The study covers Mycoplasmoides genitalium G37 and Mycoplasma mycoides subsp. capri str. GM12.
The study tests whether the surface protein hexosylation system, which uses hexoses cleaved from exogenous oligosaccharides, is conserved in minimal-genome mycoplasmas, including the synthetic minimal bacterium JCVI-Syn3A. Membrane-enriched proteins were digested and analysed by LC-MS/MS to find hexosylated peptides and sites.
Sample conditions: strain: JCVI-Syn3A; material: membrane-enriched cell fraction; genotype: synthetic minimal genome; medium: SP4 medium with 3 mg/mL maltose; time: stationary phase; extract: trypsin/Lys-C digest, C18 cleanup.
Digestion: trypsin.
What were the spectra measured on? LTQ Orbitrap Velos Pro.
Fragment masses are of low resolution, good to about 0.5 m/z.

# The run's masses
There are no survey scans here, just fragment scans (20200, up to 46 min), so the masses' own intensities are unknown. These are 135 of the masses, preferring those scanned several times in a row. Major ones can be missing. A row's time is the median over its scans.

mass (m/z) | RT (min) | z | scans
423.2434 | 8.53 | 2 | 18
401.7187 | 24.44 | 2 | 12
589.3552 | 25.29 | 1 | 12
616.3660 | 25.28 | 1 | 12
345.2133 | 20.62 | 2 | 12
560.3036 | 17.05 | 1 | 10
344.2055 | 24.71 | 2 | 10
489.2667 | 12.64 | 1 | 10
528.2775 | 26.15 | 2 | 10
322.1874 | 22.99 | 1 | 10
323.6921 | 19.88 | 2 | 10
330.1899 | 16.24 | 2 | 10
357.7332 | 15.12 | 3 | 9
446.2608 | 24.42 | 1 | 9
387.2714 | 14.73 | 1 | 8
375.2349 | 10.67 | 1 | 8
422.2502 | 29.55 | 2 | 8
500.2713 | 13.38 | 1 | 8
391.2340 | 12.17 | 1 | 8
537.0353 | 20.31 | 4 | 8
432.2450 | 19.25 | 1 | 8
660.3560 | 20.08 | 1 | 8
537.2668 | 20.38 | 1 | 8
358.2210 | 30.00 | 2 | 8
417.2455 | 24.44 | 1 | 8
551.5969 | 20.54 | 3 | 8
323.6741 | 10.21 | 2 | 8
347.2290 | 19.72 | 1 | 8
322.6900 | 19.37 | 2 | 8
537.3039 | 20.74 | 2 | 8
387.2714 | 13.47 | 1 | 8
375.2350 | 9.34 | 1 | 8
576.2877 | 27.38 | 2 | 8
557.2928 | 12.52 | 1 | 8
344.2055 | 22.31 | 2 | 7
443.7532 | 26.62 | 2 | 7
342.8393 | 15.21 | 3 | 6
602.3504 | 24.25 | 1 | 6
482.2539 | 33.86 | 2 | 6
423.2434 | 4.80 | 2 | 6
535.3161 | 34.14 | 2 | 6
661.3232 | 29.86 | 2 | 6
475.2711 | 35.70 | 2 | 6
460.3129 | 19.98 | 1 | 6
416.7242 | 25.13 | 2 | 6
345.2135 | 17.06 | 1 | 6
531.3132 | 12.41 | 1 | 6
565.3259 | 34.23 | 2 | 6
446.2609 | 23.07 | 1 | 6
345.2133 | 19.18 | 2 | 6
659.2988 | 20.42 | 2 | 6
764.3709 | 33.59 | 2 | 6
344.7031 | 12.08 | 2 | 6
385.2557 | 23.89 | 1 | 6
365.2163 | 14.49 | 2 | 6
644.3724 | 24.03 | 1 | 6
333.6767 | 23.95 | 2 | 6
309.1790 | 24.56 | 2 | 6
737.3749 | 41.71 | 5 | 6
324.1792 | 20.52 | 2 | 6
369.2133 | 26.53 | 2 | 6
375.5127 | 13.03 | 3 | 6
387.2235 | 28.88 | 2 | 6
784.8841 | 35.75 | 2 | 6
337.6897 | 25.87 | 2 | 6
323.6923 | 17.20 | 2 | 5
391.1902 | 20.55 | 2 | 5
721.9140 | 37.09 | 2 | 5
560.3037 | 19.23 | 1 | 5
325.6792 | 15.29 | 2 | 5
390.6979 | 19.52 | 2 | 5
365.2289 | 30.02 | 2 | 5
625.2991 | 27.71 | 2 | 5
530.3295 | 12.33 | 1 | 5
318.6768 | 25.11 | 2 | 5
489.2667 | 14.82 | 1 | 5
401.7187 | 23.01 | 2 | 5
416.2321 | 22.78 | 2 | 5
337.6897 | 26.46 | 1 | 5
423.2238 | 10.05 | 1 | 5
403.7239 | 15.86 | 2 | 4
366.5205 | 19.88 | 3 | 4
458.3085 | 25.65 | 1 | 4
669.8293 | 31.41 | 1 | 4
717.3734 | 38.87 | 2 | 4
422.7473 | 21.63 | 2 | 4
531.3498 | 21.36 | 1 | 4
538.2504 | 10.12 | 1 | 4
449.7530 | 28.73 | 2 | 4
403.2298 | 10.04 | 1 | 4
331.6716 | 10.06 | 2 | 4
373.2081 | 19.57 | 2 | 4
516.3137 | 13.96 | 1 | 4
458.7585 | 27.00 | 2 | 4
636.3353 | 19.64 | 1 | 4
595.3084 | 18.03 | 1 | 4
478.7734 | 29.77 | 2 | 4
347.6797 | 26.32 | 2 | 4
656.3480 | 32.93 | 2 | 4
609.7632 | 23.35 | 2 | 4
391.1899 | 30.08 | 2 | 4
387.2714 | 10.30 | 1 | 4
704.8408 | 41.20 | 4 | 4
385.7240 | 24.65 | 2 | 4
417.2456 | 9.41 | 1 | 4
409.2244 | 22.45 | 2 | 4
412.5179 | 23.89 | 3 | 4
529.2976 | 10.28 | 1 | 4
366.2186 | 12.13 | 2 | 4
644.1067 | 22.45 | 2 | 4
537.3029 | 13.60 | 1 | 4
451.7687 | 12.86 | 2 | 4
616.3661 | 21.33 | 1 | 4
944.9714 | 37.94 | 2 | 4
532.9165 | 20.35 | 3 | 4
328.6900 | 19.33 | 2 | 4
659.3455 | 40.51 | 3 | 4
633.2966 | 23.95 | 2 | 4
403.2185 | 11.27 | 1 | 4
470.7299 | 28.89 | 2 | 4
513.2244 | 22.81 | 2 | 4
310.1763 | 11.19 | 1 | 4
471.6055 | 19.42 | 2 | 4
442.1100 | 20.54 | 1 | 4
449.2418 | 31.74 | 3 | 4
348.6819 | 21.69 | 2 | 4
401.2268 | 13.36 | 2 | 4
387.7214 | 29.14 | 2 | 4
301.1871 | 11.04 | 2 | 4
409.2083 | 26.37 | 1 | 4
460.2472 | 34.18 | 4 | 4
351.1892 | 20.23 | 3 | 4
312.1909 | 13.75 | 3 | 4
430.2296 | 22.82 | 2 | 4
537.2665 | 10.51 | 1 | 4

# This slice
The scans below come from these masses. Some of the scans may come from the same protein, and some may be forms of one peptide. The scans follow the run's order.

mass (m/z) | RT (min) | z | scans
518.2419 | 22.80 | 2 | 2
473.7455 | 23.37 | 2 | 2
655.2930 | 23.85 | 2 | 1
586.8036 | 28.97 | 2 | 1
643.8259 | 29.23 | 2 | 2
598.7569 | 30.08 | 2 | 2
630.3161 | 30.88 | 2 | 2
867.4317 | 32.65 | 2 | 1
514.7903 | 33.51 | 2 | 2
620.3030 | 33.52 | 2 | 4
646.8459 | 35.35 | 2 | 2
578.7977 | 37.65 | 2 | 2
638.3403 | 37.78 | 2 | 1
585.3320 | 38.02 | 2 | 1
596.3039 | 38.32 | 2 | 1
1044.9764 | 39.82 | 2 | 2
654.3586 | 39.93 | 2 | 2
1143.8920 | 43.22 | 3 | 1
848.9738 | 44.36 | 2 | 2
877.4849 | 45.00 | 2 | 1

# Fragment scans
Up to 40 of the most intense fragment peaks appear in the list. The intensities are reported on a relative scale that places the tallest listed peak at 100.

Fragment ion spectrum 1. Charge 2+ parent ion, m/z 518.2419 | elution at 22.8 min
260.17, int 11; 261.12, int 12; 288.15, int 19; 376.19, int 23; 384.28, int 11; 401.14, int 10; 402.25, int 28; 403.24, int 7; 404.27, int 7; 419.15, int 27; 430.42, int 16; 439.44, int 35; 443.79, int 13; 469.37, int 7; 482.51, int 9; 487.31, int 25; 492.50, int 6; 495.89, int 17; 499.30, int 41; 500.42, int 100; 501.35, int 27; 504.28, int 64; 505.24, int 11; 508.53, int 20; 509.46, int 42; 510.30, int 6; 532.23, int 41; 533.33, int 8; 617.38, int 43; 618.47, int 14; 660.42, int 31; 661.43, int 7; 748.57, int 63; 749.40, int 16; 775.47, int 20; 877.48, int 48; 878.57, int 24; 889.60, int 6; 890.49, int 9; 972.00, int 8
Peptide call: SAEMIQDNK (99%)
Source protein: Membrane transport family protein (TS59_0035, A0AAE2JTJ4, Mycoplasma mycoides)
Fragment matches: a3 at 260.17, y2 at 261.12, b3 at 288.15, y3 at 376.19, b4-H2O at 401.14, b4 at 419.15, y7-H2O²⁺ at 430.42, y7²⁺ at 439.44, y4-NH3 at 487.31, y4 at 504.28, y4 13C at 505.24, prec-H2O²⁺ at 509.46, b5 at 532.23, b5 13C at 533.33, y5 at 617.38, y5 13C at 618.47, b6 at 660.42, b6 13C at 661.43, y6 at 748.57, y6 13C at 749.40, b7 at 775.47, y7 at 877.48, y7 13C at 878.57, b8 at 889.60

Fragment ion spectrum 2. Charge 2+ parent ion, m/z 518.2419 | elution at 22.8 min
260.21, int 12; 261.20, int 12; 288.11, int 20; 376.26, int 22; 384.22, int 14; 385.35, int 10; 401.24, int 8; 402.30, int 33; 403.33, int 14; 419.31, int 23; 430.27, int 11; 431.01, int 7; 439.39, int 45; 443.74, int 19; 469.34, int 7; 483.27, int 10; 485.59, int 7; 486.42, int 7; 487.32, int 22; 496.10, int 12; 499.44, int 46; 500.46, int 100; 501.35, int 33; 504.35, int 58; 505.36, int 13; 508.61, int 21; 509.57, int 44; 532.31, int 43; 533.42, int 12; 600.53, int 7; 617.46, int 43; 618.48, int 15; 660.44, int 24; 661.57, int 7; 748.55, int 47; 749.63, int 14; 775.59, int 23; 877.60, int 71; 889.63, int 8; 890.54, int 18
Same precursor as scan 1 and at about the same time. Shared peaks include that scan's b8, y2, y3, y4, y5, y6, y7 and y7²⁺.
Peptide call: SAEMIQDNK (99%)
Source protein: Membrane transport family protein (TS59_0035, A0AAE2JTJ4, Mycoplasma mycoides)
Fragment matches: a3 at 260.21, y2 at 261.20, b3 at 288.11, y3 at 376.26, b4-H2O at 401.24, b4 at 419.31, y7²⁺ at 439.39, y4-H2O at 486.42, y4-NH3 at 487.32, y4 at 504.35, y4 13C at 505.36, prec-H2O²⁺ at 509.57, b5 at 532.31, b5 13C at 533.42, y5-NH3 at 600.53, y5 at 617.46, y5 13C at 618.48, b6 at 660.44, b6 13C at 661.57, y6 at 748.55, y6 13C at 749.63, b7 at 775.59, y7 at 877.60, b8 at 889.63

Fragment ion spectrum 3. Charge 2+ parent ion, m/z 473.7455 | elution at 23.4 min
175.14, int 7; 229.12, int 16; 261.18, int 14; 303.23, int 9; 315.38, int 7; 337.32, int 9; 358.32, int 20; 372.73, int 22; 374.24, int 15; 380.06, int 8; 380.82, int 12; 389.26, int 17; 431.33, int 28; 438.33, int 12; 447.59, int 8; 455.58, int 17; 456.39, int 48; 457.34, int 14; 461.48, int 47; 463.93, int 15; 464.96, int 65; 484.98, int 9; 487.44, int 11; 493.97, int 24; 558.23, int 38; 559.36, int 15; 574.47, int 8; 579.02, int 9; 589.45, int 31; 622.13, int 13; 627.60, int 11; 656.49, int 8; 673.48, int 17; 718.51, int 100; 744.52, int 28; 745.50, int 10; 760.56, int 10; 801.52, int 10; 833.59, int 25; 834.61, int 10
Peptide call: IDELSGGQK (95%)
Source protein: Spermidine/putrescine import ATP-binding protein PotA (potA, Q6MU19, Mycoplasma mycoides)
Fragment matches: b2 at 229.12, y3-NH3 at 315.38, b3 at 358.32, y4 at 389.26, prec-H2O²⁺ at 464.96, b5 at 558.23, b5 13C at 559.36, y6 at 589.45, y7 at 718.51, y8 at 833.59, y8 13C at 834.61

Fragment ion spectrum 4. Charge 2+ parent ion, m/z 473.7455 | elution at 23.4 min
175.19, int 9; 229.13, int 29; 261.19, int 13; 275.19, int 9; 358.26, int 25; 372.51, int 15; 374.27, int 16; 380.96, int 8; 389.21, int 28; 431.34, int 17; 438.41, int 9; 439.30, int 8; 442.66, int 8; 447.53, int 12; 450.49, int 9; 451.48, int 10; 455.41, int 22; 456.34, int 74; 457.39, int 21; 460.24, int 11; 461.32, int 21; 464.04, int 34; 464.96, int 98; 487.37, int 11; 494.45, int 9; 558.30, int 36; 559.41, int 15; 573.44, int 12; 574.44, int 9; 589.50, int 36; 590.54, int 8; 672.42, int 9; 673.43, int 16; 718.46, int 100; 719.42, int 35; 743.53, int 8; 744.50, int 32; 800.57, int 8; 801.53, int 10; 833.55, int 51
Same precursor as scan 3 and at about the same time. Recurring here: that scan's b2, b3, b5, y4, y6, y7 and y8.
Peptide call: IDELSGGQK (99%)
Source protein: Spermidine/putrescine import ATP-binding protein PotA (potA, Q6MU19, Mycoplasma mycoides)
Fragment matches: b2 at 229.13, y2 at 275.19, b3 at 358.26, y4 at 389.21, prec-H2O²⁺ at 464.96, b5 at 558.30, b5 13C at 559.41, y6 at 589.50, y6 13C at 590.54, b7 at 672.42, y7 at 718.46, y7 13C at 719.42, b8 at 800.57, y8 at 833.55

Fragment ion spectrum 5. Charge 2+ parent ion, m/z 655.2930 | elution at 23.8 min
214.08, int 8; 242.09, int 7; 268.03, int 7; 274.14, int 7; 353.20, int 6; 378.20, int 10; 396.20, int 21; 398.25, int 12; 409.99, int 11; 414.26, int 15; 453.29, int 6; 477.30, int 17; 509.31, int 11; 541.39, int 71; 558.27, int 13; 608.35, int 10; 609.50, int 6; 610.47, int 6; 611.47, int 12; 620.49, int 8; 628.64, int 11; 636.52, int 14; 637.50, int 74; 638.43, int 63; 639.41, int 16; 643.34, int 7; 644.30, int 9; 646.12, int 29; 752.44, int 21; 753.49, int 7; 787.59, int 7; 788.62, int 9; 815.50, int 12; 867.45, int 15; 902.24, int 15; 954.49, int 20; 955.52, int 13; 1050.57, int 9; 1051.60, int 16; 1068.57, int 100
Peptide call: [+57.0215]-ALNSDGSMSQSR (55%)
Source protein: Membrane transport family protein (TS59_0035, A0AAE2JTJ4, Mycoplasma mycoides), if the peptide is right
Fragment matches: a2 at 214.08, b2 at 242.09, y4 at 477.30, b5-NH3 at 541.39, b5 at 558.27, y5 at 608.35, y7 at 752.44, y7 13C at 753.49, b8-H2O at 815.50, y8 at 867.45, y9 at 954.49, y9 13C at 955.52, y10-H2O at 1050.57, y10 at 1068.57

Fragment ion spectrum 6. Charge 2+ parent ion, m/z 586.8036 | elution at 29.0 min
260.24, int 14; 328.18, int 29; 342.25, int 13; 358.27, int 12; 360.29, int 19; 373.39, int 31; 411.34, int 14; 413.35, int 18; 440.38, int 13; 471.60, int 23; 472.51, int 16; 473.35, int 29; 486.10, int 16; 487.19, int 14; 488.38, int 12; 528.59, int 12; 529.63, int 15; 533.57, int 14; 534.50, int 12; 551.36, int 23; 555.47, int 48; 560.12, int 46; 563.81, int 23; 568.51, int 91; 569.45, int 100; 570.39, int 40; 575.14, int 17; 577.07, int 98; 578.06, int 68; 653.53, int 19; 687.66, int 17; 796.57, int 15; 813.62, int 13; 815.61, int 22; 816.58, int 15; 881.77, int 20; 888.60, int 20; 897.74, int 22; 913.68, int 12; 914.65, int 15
Peptide call: NNEQTIIAGGR (98%)
Source protein: Histidine--tRNA ligase (hisS, P62372, Mycoplasma mycoides)
Fragment matches: y4-H2O at 342.25, b3 at 358.27, y4 at 360.29, y5 at 473.35, b4 at 486.10, b5-H2O or y6-NH3 at 569.45, y7 at 687.66, b7 at 813.62, y8 at 815.61

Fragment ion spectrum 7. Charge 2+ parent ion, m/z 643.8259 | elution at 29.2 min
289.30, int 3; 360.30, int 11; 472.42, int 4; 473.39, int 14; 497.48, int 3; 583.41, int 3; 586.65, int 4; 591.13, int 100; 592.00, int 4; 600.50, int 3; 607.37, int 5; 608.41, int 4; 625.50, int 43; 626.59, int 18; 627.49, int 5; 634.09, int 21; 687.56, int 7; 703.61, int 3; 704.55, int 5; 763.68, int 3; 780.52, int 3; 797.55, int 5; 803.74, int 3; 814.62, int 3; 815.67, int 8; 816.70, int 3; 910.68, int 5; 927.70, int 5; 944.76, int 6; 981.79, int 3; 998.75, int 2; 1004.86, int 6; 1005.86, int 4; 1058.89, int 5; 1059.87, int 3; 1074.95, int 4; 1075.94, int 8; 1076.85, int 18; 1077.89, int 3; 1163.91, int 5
Compared with scan 6, this peptide measures about 114.04 Da heavier. Recurring here: scan 6's y4, y5, y7 and y8. Moved by the same mass: that scan's b3 to 472.42 (b4 here), b4 to 600.50 (b5 here).
Peptide call: NNNEQTIIAGGR (99%)
Source protein: Histidine--tRNA ligase (hisS, P62372, Mycoplasma mycoides)
Fragment matches: y3 at 289.30, y4 at 360.30, b4 at 472.42, y5 at 473.39, b5-NH3 at 583.41, y6 at 586.65, b5 at 600.50, y7 at 687.56, b7 at 814.62, y8 at 815.67, y8 13C at 816.70, b8-NH3 at 910.68, y9 at 944.76, b9-NH3 at 981.79, b9 at 998.75, y10 at 1058.89, y10 13C at 1059.87

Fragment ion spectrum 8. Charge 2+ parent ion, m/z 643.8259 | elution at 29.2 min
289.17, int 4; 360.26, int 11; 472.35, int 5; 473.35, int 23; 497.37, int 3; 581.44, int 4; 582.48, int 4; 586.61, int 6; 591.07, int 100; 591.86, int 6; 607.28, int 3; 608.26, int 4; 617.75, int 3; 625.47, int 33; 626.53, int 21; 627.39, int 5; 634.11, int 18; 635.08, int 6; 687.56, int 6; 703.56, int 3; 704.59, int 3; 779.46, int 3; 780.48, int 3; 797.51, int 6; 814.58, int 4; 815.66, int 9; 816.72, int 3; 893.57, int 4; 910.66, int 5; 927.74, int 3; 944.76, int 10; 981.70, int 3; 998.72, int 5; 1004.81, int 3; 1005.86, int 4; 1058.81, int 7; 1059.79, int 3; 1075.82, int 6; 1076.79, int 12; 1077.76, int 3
The same precursor as scan 7 and at about the same time. The peaks in common include that scan's y3, y4, y5, y6, y7, y8, y9 and y10.
Peptide call: NNNEQTIIAGGR (99%)
Source protein: Histidine--tRNA ligase (hisS, P62372, Mycoplasma mycoides)
Fragment matches: y3 at 289.17, y4 at 360.26, b4 at 472.35, y5 at 473.35, b5-H2O at 582.48, y6 at 586.61, y7 at 687.56, b7 at 814.58, y8 at 815.66, y8 13C at 816.72, b8-NH3 at 910.66, y9 at 944.76, b9-NH3 at 981.70, b9 at 998.72, y10 at 1058.81, y10 13C at 1059.79

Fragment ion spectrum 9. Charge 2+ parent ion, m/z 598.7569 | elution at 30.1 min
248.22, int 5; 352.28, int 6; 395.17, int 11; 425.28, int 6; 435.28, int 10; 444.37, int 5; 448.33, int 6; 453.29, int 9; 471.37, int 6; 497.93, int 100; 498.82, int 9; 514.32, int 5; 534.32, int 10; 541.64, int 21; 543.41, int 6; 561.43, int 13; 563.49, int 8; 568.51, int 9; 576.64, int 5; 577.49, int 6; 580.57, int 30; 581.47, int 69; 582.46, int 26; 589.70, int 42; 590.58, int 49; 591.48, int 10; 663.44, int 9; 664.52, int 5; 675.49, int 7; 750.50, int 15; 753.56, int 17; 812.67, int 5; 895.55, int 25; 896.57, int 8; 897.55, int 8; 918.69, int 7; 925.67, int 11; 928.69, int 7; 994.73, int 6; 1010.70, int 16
Peptide call: DSPFSEEETR (99%)
Source protein: ribonucleoside-diphosphate reductase (nrdF, A0AAE2EI34, Mycoplasma mycoides)
Fragment matches: y8²⁺ at 497.93, b5 or y4 at 534.32, y9²⁺ at 541.64, prec-H2O²⁺ at 589.70, y5 or b6 at 663.44, y6 at 750.50, y7 at 897.55

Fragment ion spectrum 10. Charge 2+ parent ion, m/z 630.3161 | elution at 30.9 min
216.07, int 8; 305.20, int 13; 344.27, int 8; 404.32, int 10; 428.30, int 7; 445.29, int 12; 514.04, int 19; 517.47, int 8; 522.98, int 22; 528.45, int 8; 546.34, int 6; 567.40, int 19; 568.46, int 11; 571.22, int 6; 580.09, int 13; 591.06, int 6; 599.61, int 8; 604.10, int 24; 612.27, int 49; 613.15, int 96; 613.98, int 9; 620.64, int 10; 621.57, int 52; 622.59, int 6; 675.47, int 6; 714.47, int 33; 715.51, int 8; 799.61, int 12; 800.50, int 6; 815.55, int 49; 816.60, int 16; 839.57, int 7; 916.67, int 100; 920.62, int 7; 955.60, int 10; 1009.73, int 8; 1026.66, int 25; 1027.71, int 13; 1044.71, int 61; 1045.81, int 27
Peptide call: TNQTTFYVASK (99%)
Source protein: DHHA1 domain protein (TS59_0170, A0AAE2JT28, Mycoplasma mycoides)
Fragment matches: b2 at 216.07, y3 at 305.20, b3 at 344.27, y4 at 404.32, b4-NH3 at 428.30, b4 at 445.29, y9-H2O²⁺ at 514.04, y9²⁺ at 522.98, b5 at 546.34, y5 at 567.40, y10²⁺ at 580.09, prec-H2O²⁺ at 621.57, b6-H2O at 675.47, y6 at 714.47, y6 13C at 715.51, y7 at 815.55, y7 13C at 816.60, b7-NH3 at 839.57, y8 at 916.67, b8 at 955.60, b9 or y9-H2O at 1026.66, y9 at 1044.71, y9 13C at 1045.81

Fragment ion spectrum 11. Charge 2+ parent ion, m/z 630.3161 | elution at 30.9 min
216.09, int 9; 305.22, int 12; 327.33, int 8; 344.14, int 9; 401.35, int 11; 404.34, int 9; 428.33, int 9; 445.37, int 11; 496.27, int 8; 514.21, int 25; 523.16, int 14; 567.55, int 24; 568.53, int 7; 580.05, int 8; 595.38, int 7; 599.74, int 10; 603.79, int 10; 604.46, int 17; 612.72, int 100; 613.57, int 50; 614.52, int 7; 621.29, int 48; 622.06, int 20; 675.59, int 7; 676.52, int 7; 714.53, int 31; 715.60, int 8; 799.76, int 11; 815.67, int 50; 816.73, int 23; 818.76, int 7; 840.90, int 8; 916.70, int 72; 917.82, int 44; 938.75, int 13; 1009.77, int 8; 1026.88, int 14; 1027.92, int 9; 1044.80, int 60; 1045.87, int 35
The same precursor as scan 10 and at about the same time. Shared peaks include that scan's y4, y5, y6, y7, y8, y9, y9²⁺ and y10²⁺.
Peptide call: TNQTTFYVASK (99%)
Source protein: DHHA1 domain protein (TS59_0170, A0AAE2JT28, Mycoplasma mycoides)
Fragment matches: b2 at 216.09, y3 at 305.22, b3-NH3 at 327.33, b3 at 344.14, y4 at 404.34, b4-NH3 at 428.33, b4 at 445.37, y9²⁺ at 523.16, y5 at 567.55, y5 13C at 568.53, y10²⁺ at 580.05, prec-H2O²⁺ at 621.29, b6-H2O at 675.59, b6-NH3 at 676.52, y6 at 714.53, y6 13C at 715.60, y7 at 815.67, y7 13C at 816.73, y8 at 916.70, y8 13C at 917.82, b8-NH3 at 938.75, b9-NH3 at 1009.77, b9 at 1026.88, b9 13C at 1027.92, y9 at 1044.80, y9 13C at 1045.87

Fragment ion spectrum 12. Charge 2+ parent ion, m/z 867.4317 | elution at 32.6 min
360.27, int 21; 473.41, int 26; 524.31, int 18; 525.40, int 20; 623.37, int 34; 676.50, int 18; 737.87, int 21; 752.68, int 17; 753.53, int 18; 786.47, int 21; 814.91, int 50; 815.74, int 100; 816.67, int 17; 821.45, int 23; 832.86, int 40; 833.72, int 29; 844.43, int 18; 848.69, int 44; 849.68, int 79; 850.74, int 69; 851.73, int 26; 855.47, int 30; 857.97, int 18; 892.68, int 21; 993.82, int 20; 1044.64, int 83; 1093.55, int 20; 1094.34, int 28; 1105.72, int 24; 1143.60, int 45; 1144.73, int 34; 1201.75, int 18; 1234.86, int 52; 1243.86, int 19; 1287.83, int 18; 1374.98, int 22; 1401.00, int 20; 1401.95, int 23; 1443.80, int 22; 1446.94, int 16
Peptide call: [+57.0215]-YLNNNNEQTIIAGGR (35%)
Source protein: Histidine--tRNA ligase (hisS, P62372, Mycoplasma mycoides), if the peptide is right
Fragment matches: y4 at 360.27, y5 at 473.41, b5 at 676.50, y8 at 815.74, y8 13C at 816.67, b10-H2O at 1243.86, b11 at 1374.98, y13 at 1401.00

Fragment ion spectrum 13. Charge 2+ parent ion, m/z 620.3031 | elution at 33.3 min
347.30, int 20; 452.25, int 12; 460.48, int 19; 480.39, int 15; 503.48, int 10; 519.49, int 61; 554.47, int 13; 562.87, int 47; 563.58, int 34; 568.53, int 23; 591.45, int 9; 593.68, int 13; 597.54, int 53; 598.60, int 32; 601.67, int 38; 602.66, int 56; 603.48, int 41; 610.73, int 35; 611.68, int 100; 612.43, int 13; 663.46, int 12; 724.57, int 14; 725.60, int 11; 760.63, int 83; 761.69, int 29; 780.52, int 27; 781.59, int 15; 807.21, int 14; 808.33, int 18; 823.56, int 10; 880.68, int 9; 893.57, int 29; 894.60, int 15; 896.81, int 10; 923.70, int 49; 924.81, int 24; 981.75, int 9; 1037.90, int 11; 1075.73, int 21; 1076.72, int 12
Peptide call: DSNYYHLSLK (99%)
Source protein: Histidine--tRNA ligase (hisS, P62372, Mycoplasma mycoides)
Fragment matches: y3 at 347.30, y4 at 460.48, b4 at 480.39, y8²⁺ at 519.49, y9²⁺ at 562.87, y5 at 597.54, prec-H2O²⁺ at 611.68, y6 at 760.63, y6 13C at 761.69, b6 at 780.52, b6 13C at 781.59, b7 at 893.57, b7 13C at 894.60, y7 at 923.70, y7 13C at 924.81, b9-H2O at 1075.73, b9-H2O 13C at 1076.72

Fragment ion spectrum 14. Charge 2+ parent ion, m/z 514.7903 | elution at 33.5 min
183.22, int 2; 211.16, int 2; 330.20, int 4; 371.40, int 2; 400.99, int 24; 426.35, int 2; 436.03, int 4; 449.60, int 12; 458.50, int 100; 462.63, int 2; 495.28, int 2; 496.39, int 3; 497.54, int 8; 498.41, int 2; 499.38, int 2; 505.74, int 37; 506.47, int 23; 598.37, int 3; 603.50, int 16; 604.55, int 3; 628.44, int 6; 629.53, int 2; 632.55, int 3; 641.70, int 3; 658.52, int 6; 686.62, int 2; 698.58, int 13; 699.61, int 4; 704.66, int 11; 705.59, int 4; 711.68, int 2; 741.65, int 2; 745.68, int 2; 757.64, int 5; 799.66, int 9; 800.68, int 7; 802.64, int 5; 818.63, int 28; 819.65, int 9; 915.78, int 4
Peptide call: LPNTSDIIR (99%)
Source protein: ribonucleoside-diphosphate reductase (nrdF, A0AAE2EI34, Mycoplasma mycoides)
Fragment matches: a2 at 183.22, b2 at 211.16, y7-H2O²⁺ at 400.99, b4 at 426.35, y8-H2O²⁺ at 449.60, y8²⁺ at 458.50, b5-NH3 at 496.39, y4-NH3 at 499.38, prec-H2O²⁺ at 505.74, y5 at 603.50, y5 13C at 604.55, b6 at 628.44, b6 13C at 629.53, y6-H2O at 686.62, y6 at 704.66, y6 13C at 705.59, b7 at 741.65, y7 at 818.63, y7 13C at 819.65, y8 at 915.78

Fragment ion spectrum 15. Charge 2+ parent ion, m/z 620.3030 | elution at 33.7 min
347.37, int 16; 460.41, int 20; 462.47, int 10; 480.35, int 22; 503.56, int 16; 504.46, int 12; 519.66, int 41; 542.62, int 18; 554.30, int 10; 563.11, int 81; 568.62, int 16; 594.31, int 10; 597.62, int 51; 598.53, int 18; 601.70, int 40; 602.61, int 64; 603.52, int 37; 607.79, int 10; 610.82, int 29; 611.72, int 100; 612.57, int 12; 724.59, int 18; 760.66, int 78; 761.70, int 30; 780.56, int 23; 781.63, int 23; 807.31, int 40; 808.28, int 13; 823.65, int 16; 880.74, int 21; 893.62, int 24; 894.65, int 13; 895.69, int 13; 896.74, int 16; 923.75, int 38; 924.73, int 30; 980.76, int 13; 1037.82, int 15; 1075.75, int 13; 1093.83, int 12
Same precursor as scan 13 and at about the same time. Recurring here: scan 13's b7, y3, y4, y5, y6, y7, y8²⁺ and y9²⁺.
Peptide call: DSNYYHLSLK (99%)
Source protein: Histidine--tRNA ligase (hisS, P62372, Mycoplasma mycoides)
Fragment matches: y3 at 347.37, y4 at 460.41, y7²⁺ or b4-H2O at 462.47, b4 at 480.35, y8²⁺ at 519.66, y9²⁺ at 563.11, y5 at 597.62, y5 13C at 598.53, prec-H2O²⁺ at 611.72, y6 at 760.66, y6 13C at 761.70, b6 at 780.56, b7 at 893.62, b7 13C at 894.65, y7 at 923.75, b8 at 980.76, y8 at 1037.82, b9-H2O at 1075.75, b9 at 1093.83

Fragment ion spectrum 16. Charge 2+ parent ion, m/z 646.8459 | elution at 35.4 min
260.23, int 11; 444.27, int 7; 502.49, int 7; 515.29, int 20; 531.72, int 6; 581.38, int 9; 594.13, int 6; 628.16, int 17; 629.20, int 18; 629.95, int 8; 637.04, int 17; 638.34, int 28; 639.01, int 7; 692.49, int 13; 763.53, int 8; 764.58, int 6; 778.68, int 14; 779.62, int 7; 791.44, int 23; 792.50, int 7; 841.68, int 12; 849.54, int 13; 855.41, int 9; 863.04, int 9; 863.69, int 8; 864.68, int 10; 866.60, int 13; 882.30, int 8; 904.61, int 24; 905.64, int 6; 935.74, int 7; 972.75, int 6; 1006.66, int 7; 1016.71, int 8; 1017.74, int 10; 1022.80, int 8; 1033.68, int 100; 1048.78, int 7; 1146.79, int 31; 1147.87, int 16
Peptide call: NREDYILELK (80%)
Source protein: Histidine--tRNA ligase (hisS, P62372, Mycoplasma mycoides), if the peptide is right
Fragment matches: y2 at 260.23, y4 at 502.49, b4 at 515.29, prec-H2O²⁺ at 638.34, a6 at 763.53, y6 at 778.68, y6 13C at 779.62, b6 at 791.44, b6 13C at 792.50, b7 at 904.61, b7 13C at 905.64, b8-NH3 at 1016.71, y8 at 1022.80, b8 at 1033.68, b9 at 1146.79, b9 13C at 1147.87

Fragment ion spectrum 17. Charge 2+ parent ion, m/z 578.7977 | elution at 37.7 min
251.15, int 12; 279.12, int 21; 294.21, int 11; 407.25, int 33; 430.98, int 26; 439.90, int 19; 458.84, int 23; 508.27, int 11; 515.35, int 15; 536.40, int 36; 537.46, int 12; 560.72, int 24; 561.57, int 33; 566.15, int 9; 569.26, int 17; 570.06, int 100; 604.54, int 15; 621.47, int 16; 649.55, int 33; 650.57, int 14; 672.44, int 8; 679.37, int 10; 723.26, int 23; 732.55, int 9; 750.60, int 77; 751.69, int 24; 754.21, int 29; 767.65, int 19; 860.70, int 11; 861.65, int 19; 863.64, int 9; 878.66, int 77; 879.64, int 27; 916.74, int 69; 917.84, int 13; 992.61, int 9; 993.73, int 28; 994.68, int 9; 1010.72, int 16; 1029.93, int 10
Peptide call: YDQTLELFK (99%)
Source protein: Histidine--tRNA ligase (hisS, P62372, Mycoplasma mycoides)
Fragment matches: a2 at 251.15, b2 at 279.12, y2 at 294.21, b3 or y3 at 407.25, y7²⁺ at 439.90, b4 at 508.27, y4 at 536.40, y4 13C at 537.46, prec-H2O²⁺ at 570.06, b5-NH3 at 604.54, b5 at 621.47, y5 at 649.55, y5 13C at 650.57, b6-H2O or y6-H2O at 732.55, y6 at 750.60, y6 13C at 751.69, y7-H2O at 860.70, y7-NH3 at 861.65, b7 at 863.64, y7 at 878.66, y7 13C at 879.64, b8-H2O at 992.61, y8 at 993.73, y8 13C at 994.68, b8 at 1010.72

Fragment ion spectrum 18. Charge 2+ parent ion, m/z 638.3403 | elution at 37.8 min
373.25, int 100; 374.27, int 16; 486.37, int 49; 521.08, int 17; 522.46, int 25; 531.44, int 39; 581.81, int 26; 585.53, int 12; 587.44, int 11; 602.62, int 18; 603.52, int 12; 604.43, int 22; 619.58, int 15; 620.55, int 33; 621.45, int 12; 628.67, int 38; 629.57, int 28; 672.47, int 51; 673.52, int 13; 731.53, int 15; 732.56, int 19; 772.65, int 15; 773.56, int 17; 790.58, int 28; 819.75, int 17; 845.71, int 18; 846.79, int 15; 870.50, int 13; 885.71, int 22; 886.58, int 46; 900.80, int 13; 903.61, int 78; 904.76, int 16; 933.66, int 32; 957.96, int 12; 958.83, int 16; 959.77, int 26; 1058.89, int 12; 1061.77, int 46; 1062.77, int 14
Peptide call: ITQNFWLPEK (99%)
Source protein: ribonucleoside-diphosphate reductase (nrdF, A0AAE2EI34, Mycoplasma mycoides)
Fragment matches: y3 at 373.25, y3 13C at 374.27, y4 at 486.37, y8²⁺ at 531.44, b5-NH3 at 587.44, b5 at 604.43, y5 at 672.47, y5 13C at 673.52, b6-NH3 at 773.56, b6 at 790.58, b7-NH3 at 886.58, b7 at 903.61, b7 13C at 904.76, y7 at 933.66, y8 at 1061.77, y8 13C at 1062.77

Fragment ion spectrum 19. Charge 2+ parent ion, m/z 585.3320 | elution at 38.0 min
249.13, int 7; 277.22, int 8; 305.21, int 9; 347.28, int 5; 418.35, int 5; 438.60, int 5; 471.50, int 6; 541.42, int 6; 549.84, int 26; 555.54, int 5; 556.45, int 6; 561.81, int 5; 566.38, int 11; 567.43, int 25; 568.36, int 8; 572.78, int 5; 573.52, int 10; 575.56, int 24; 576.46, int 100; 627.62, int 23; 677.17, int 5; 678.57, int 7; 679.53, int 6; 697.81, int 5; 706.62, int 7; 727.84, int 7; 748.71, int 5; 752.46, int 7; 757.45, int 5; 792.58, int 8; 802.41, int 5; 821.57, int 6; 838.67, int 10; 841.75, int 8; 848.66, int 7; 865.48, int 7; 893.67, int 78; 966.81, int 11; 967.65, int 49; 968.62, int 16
Peptide call: IYTNFLITGK (99%)
Source protein: Histidine--tRNA ligase (hisS, P62372, Mycoplasma mycoides)
Fragment matches: a2 at 249.13, b2 at 277.22, y3 at 305.21, y4 at 418.35, prec-H2O²⁺ at 576.46, y6 at 678.57, b6 at 752.46, y7 at 792.58, b7-NH3 at 848.66, b7 at 865.48, y8 at 893.67, b8 at 966.81

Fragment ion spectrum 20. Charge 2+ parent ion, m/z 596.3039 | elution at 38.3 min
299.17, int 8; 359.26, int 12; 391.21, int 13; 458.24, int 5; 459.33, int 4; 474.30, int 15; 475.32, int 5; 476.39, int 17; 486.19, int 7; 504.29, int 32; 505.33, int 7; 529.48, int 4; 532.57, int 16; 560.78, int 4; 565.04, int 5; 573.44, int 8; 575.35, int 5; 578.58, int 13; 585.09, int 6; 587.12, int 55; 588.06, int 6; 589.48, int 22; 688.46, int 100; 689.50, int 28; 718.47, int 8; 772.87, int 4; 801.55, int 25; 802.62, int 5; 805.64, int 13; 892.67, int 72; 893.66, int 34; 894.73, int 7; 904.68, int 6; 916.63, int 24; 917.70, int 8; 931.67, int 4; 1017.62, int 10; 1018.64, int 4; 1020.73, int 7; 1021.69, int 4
Peptide call: AGFDIVDDAIR (99%)
Source protein: ribonucleoside-diphosphate reductase (nrdF, A0AAE2EI34, Mycoplasma mycoides)
Fragment matches: y3 at 359.26, b4 at 391.21, y4 at 474.30, y4 13C at 475.32, a5 at 476.39, b5 at 504.29, b5 13C at 505.33, y9²⁺ at 532.57, y10²⁺ at 560.78, a6 at 575.35, prec-H2O²⁺ at 587.12, y5 at 589.48, y6 at 688.46, y6 13C at 689.50, b7 at 718.47, y7 at 801.55, y7 13C at 802.62, y8 at 916.63, y8 13C at 917.70, b10 at 1017.62, b10 13C at 1018.64

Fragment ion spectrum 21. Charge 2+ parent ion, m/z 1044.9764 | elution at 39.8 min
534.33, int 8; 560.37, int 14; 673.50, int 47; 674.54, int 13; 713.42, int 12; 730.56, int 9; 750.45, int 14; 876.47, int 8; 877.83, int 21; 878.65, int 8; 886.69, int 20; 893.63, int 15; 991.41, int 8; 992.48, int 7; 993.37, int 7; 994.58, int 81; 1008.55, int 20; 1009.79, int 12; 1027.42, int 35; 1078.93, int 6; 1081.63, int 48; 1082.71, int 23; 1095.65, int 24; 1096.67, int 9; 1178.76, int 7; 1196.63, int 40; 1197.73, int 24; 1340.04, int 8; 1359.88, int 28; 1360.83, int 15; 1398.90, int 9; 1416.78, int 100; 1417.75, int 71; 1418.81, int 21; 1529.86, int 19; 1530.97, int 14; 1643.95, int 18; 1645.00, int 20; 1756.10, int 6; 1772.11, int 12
Peptide call: [+57.0215]-FLQNLGYDSPFSEEETR (70%)
Source protein: ribonucleoside-diphosphate reductase (nrdF, A0AAE2EI34, Mycoplasma mycoides), if the peptide is right
Fragment matches: y4 at 534.33, b4 at 560.37, b5 at 673.50, b5 13C at 674.54, b6-NH3 at 713.42, b6 at 730.56, y6 at 750.45, b7-NH3 at 876.47, y15²⁺ at 886.69, b7 at 893.63, y8 at 994.58, b8 at 1008.55, y9 at 1081.63, y9 13C at 1082.71, b9 at 1095.65, b9 13C at 1096.67, y10-H2O at 1178.76, y10 at 1196.63, y10 13C at 1197.73, y11 at 1359.88, y11 13C at 1360.83, y12 at 1416.78, y12 13C at 1417.75, y13 at 1529.86, y13 13C at 1530.97, y14 at 1643.95, y14 13C at 1645.00, y15 at 1772.11

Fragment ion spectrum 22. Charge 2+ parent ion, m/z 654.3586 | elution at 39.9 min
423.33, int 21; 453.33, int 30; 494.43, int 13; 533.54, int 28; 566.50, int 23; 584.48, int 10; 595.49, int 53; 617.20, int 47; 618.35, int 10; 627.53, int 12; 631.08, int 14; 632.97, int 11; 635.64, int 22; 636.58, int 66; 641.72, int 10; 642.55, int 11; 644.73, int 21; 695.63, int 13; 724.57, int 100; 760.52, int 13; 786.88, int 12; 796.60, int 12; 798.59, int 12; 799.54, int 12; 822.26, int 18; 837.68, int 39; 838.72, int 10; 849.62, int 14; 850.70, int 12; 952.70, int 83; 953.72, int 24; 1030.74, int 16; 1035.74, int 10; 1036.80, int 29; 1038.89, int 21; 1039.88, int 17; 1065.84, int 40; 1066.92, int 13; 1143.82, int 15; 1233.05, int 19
Peptide call: ELIDLETAYLK (99%)
Source protein: ribonucleoside-diphosphate reductase (nrdF, A0AAE2EI34, Mycoplasma mycoides)
Fragment matches: y3 at 423.33, b4-H2O at 453.33, y4 at 494.43, y9²⁺ at 533.54, b5-H2O at 566.50, b5 at 584.48, y5 at 595.49, y6 at 724.57, b7-H2O at 796.60, y7 at 837.68, y7 13C at 838.72, y8 at 952.70, y8 13C at 953.72, b9-H2O at 1030.74, y9 at 1065.84, y9 13C at 1066.92, b10-H2O at 1143.82

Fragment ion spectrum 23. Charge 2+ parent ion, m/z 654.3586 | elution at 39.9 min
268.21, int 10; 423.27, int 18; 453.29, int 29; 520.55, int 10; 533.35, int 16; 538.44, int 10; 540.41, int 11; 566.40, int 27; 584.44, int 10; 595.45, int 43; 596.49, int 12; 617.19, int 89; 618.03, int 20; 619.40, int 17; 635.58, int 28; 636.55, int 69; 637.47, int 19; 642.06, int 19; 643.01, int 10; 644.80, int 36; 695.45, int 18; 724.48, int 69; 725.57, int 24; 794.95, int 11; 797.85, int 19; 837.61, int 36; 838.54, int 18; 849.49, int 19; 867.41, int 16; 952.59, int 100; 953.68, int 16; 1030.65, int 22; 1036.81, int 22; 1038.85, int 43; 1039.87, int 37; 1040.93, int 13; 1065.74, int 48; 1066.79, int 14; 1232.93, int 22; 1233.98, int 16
The same precursor as scan 22 and at about the same time. The peaks in common include scan 22's b5, y3, y5, y6, y7, y8, y9 and y9²⁺.
Peptide call: ELIDLETAYLK (99%)
Source protein: ribonucleoside-diphosphate reductase (nrdF, A0AAE2EI34, Mycoplasma mycoides)
Fragment matches: y3 at 423.27, b4-H2O at 453.29, y9²⁺ at 533.35, b5-H2O at 566.40, b5 at 584.44, y5 at 595.45, y5 13C at 596.49, b6-H2O at 695.45, y6 at 724.48, y6 13C at 725.57, y7 at 837.61, y7 13C at 838.54, y8 at 952.59, y8 13C at 953.68, b9-H2O at 1030.65, y9 at 1065.74, y9 13C at 1066.79

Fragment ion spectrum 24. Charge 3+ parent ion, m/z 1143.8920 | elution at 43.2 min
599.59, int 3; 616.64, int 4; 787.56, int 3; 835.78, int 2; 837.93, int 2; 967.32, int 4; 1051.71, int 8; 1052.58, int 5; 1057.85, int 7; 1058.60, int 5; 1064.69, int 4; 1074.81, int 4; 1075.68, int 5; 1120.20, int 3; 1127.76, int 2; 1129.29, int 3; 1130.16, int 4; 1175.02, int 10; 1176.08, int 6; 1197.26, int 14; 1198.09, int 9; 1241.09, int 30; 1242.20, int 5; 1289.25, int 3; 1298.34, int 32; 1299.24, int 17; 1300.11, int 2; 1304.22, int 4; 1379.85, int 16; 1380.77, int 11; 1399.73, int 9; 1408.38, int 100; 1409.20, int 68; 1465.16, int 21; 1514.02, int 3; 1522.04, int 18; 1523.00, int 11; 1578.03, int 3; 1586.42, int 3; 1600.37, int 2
Peptide call: not identified

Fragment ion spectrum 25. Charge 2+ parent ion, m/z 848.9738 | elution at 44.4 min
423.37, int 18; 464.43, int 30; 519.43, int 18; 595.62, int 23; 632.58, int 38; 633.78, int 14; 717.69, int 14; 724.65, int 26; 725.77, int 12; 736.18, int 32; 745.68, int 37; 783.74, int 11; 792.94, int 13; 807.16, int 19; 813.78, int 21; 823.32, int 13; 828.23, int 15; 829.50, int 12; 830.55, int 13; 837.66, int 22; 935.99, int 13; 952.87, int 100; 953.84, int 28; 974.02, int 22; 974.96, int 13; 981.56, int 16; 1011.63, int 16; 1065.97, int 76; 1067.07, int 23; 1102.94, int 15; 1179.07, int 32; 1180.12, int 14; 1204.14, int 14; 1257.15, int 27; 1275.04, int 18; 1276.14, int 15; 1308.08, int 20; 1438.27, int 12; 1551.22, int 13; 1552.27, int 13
Against scan 22, this peptide measures about 389.23 Da heavier. The peaks in common include that scan's y3, y5, y6, y7, y8 and y9. Moved by the same mass: scan 22's b5 to 974.02 (b8 here).
Peptide call: LLYELIDLETAYLK (99%)
Source protein: ribonucleoside-diphosphate reductase (nrdF, A0AAE2EI34, Mycoplasma mycoides)
Fragment matches: y3 at 423.37, b4 at 519.43, y5 at 595.62, b5 at 632.58, a6 at 717.69, y6 at 724.65, y6 13C at 725.77, y12²⁺ at 736.18, b6 at 745.68, y7 at 837.66, y8 at 952.87, y8 13C at 953.84, b8 at 974.02, b8 13C at 974.96, y9 at 1065.97, y9 13C at 1067.07, b9 at 1102.94, y10 at 1179.07, y10 13C at 1180.12, b10 at 1204.14, b11 at 1275.04, b11 13C at 1276.14, y11 at 1308.08, b13 at 1551.22, b13 13C at 1552.27

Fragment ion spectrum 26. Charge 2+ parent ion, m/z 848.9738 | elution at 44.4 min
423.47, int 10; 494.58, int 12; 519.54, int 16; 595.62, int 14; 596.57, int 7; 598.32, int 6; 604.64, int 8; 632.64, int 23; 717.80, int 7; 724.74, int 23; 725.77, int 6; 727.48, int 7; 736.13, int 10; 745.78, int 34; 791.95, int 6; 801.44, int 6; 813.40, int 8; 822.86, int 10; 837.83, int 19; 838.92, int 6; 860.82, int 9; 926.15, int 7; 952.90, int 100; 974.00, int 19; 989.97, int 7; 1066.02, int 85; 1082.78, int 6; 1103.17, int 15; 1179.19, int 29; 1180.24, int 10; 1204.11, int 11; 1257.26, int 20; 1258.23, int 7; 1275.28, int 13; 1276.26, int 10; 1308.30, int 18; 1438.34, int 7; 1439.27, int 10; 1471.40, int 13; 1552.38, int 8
Same precursor as scan 25 and at about the same time. Recurring here: that scan's b10, y3, y5, y6, y7, y8, y9 and y12²⁺.
Peptide call: LLYELIDLETAYLK (99%)
Source protein: ribonucleoside-diphosphate reductase (nrdF, A0AAE2EI34, Mycoplasma mycoides)
Fragment matches: y3 at 423.47, y4 at 494.58, b4 at 519.54, y5 at 595.62, y5 13C at 596.57, a5 at 604.64, b5 at 632.64, a6 at 717.80, y6 at 724.74, y6 13C at 725.77, y12²⁺ at 736.13, b6 at 745.78, y7 at 837.83, y7 13C at 838.92, b7 at 860.82, y8 at 952.90, b8 at 974.00, y9 at 1066.02, b10 at 1204.11

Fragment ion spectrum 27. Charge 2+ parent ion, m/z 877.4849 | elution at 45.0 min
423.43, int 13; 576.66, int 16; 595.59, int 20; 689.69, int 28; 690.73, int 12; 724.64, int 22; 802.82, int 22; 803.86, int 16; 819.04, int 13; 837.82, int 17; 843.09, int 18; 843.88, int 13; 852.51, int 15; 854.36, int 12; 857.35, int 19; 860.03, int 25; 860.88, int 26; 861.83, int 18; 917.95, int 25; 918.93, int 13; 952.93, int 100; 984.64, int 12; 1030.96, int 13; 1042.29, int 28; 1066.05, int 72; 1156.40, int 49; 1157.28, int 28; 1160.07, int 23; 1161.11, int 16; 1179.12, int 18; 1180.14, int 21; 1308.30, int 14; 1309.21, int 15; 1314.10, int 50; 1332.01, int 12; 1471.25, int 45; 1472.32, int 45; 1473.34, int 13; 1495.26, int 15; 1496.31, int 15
Against scan 25, the neutral mass is about 57.02 Da heavier. Shared peaks include that scan's y3, y5, y6, y7, y8, y9 and y10. Shifted by that mass: that scan's b4 to 576.66, b5 to 689.69, b6 to 802.82, b8 to 1030.96, b9 to 1160.07.
Peptide call: [+57.0215]-LLYELIDLETAYLK (70%)
Source protein: ribonucleoside-diphosphate reductase (nrdF, A0AAE2EI34, Mycoplasma mycoides), if the peptide is right
Fragment matches: y3 at 423.43, b4 at 576.66, y5 at 595.59, b5 at 689.69, b5 13C at 690.73, y6 at 724.64, b6 at 802.82, y7 at 837.82, b7 at 917.95, b7 13C at 918.93, y8 at 952.93, b8 at 1030.96, y9 at 1066.05, b9 at 1160.07, b9 13C at 1161.11, y10 at 1179.12, b11-H2O at 1314.10, b11 at 1332.01, y12 at 1471.25, y12 13C at 1472.32, b12 at 1495.26, b12 13C at 1496.31

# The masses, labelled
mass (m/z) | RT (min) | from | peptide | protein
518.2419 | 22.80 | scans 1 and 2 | SAEMIQDNK | Membrane transport family protein (A0AAE2JTJ4)
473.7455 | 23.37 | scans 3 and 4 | IDELSGGQK | potA
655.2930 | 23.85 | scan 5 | [+57.0215]-ALNSDGSMSQSR (uncertain) | Membrane transport family protein (A0AAE2JTJ4), if the peptide is right
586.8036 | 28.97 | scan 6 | NNEQTIIAGGR | hisS
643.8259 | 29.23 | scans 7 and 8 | NNNEQTIIAGGR | hisS
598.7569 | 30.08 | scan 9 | DSPFSEEETR | nrdF
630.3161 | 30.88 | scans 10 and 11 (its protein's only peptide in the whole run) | TNQTTFYVASK | DHHA1 domain protein (A0AAE2JT28) (rests on one peptide)
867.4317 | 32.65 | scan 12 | [+57.0215]-YLNNNNEQTIIAGGR (only a guess) | hisS, if the peptide is right
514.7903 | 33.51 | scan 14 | LPNTSDIIR | nrdF
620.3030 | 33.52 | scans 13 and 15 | DSNYYHLSLK | hisS
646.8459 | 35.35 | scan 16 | NREDYILELK (uncertain) | hisS, if the peptide is right
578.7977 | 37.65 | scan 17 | YDQTLELFK | hisS
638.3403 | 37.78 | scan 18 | ITQNFWLPEK | nrdF
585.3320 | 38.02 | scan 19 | IYTNFLITGK | hisS
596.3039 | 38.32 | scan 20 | AGFDIVDDAIR | nrdF
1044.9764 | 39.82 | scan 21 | [+57.0215]-FLQNLGYDSPFSEEETR (uncertain) | nrdF, if the peptide is right
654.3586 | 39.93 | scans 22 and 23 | ELIDLETAYLK | nrdF
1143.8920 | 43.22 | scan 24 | unassigned | -
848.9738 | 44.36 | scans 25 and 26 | LLYELIDLETAYLK | nrdF
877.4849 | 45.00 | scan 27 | [+57.0215]-LLYELIDLETAYLK (uncertain) | nrdF, if the peptide is right

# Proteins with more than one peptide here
- Scans 6, 7, 8, 13, 15, 17 and 19: 5 peptides of Histidine--tRNA ligase (hisS, P62372, Mycoplasma mycoides). These scans cover residues 162-171, 232-240, 271-282 and 355-364 of its 414 residues. Scans 12 and 16 may belong here too.
- Scans 9, 14, 18, 20, 22, 23, 25 and 26: 6 peptides of ribonucleoside-diphosphate reductase (nrdF, A0AAE2EI34, Mycoplasma mycoides). These scans cover residues 46-55, 198-206, 245-258, 262-272 and 288-297 of its 339 residues. Scans 21 and 27 may belong here too.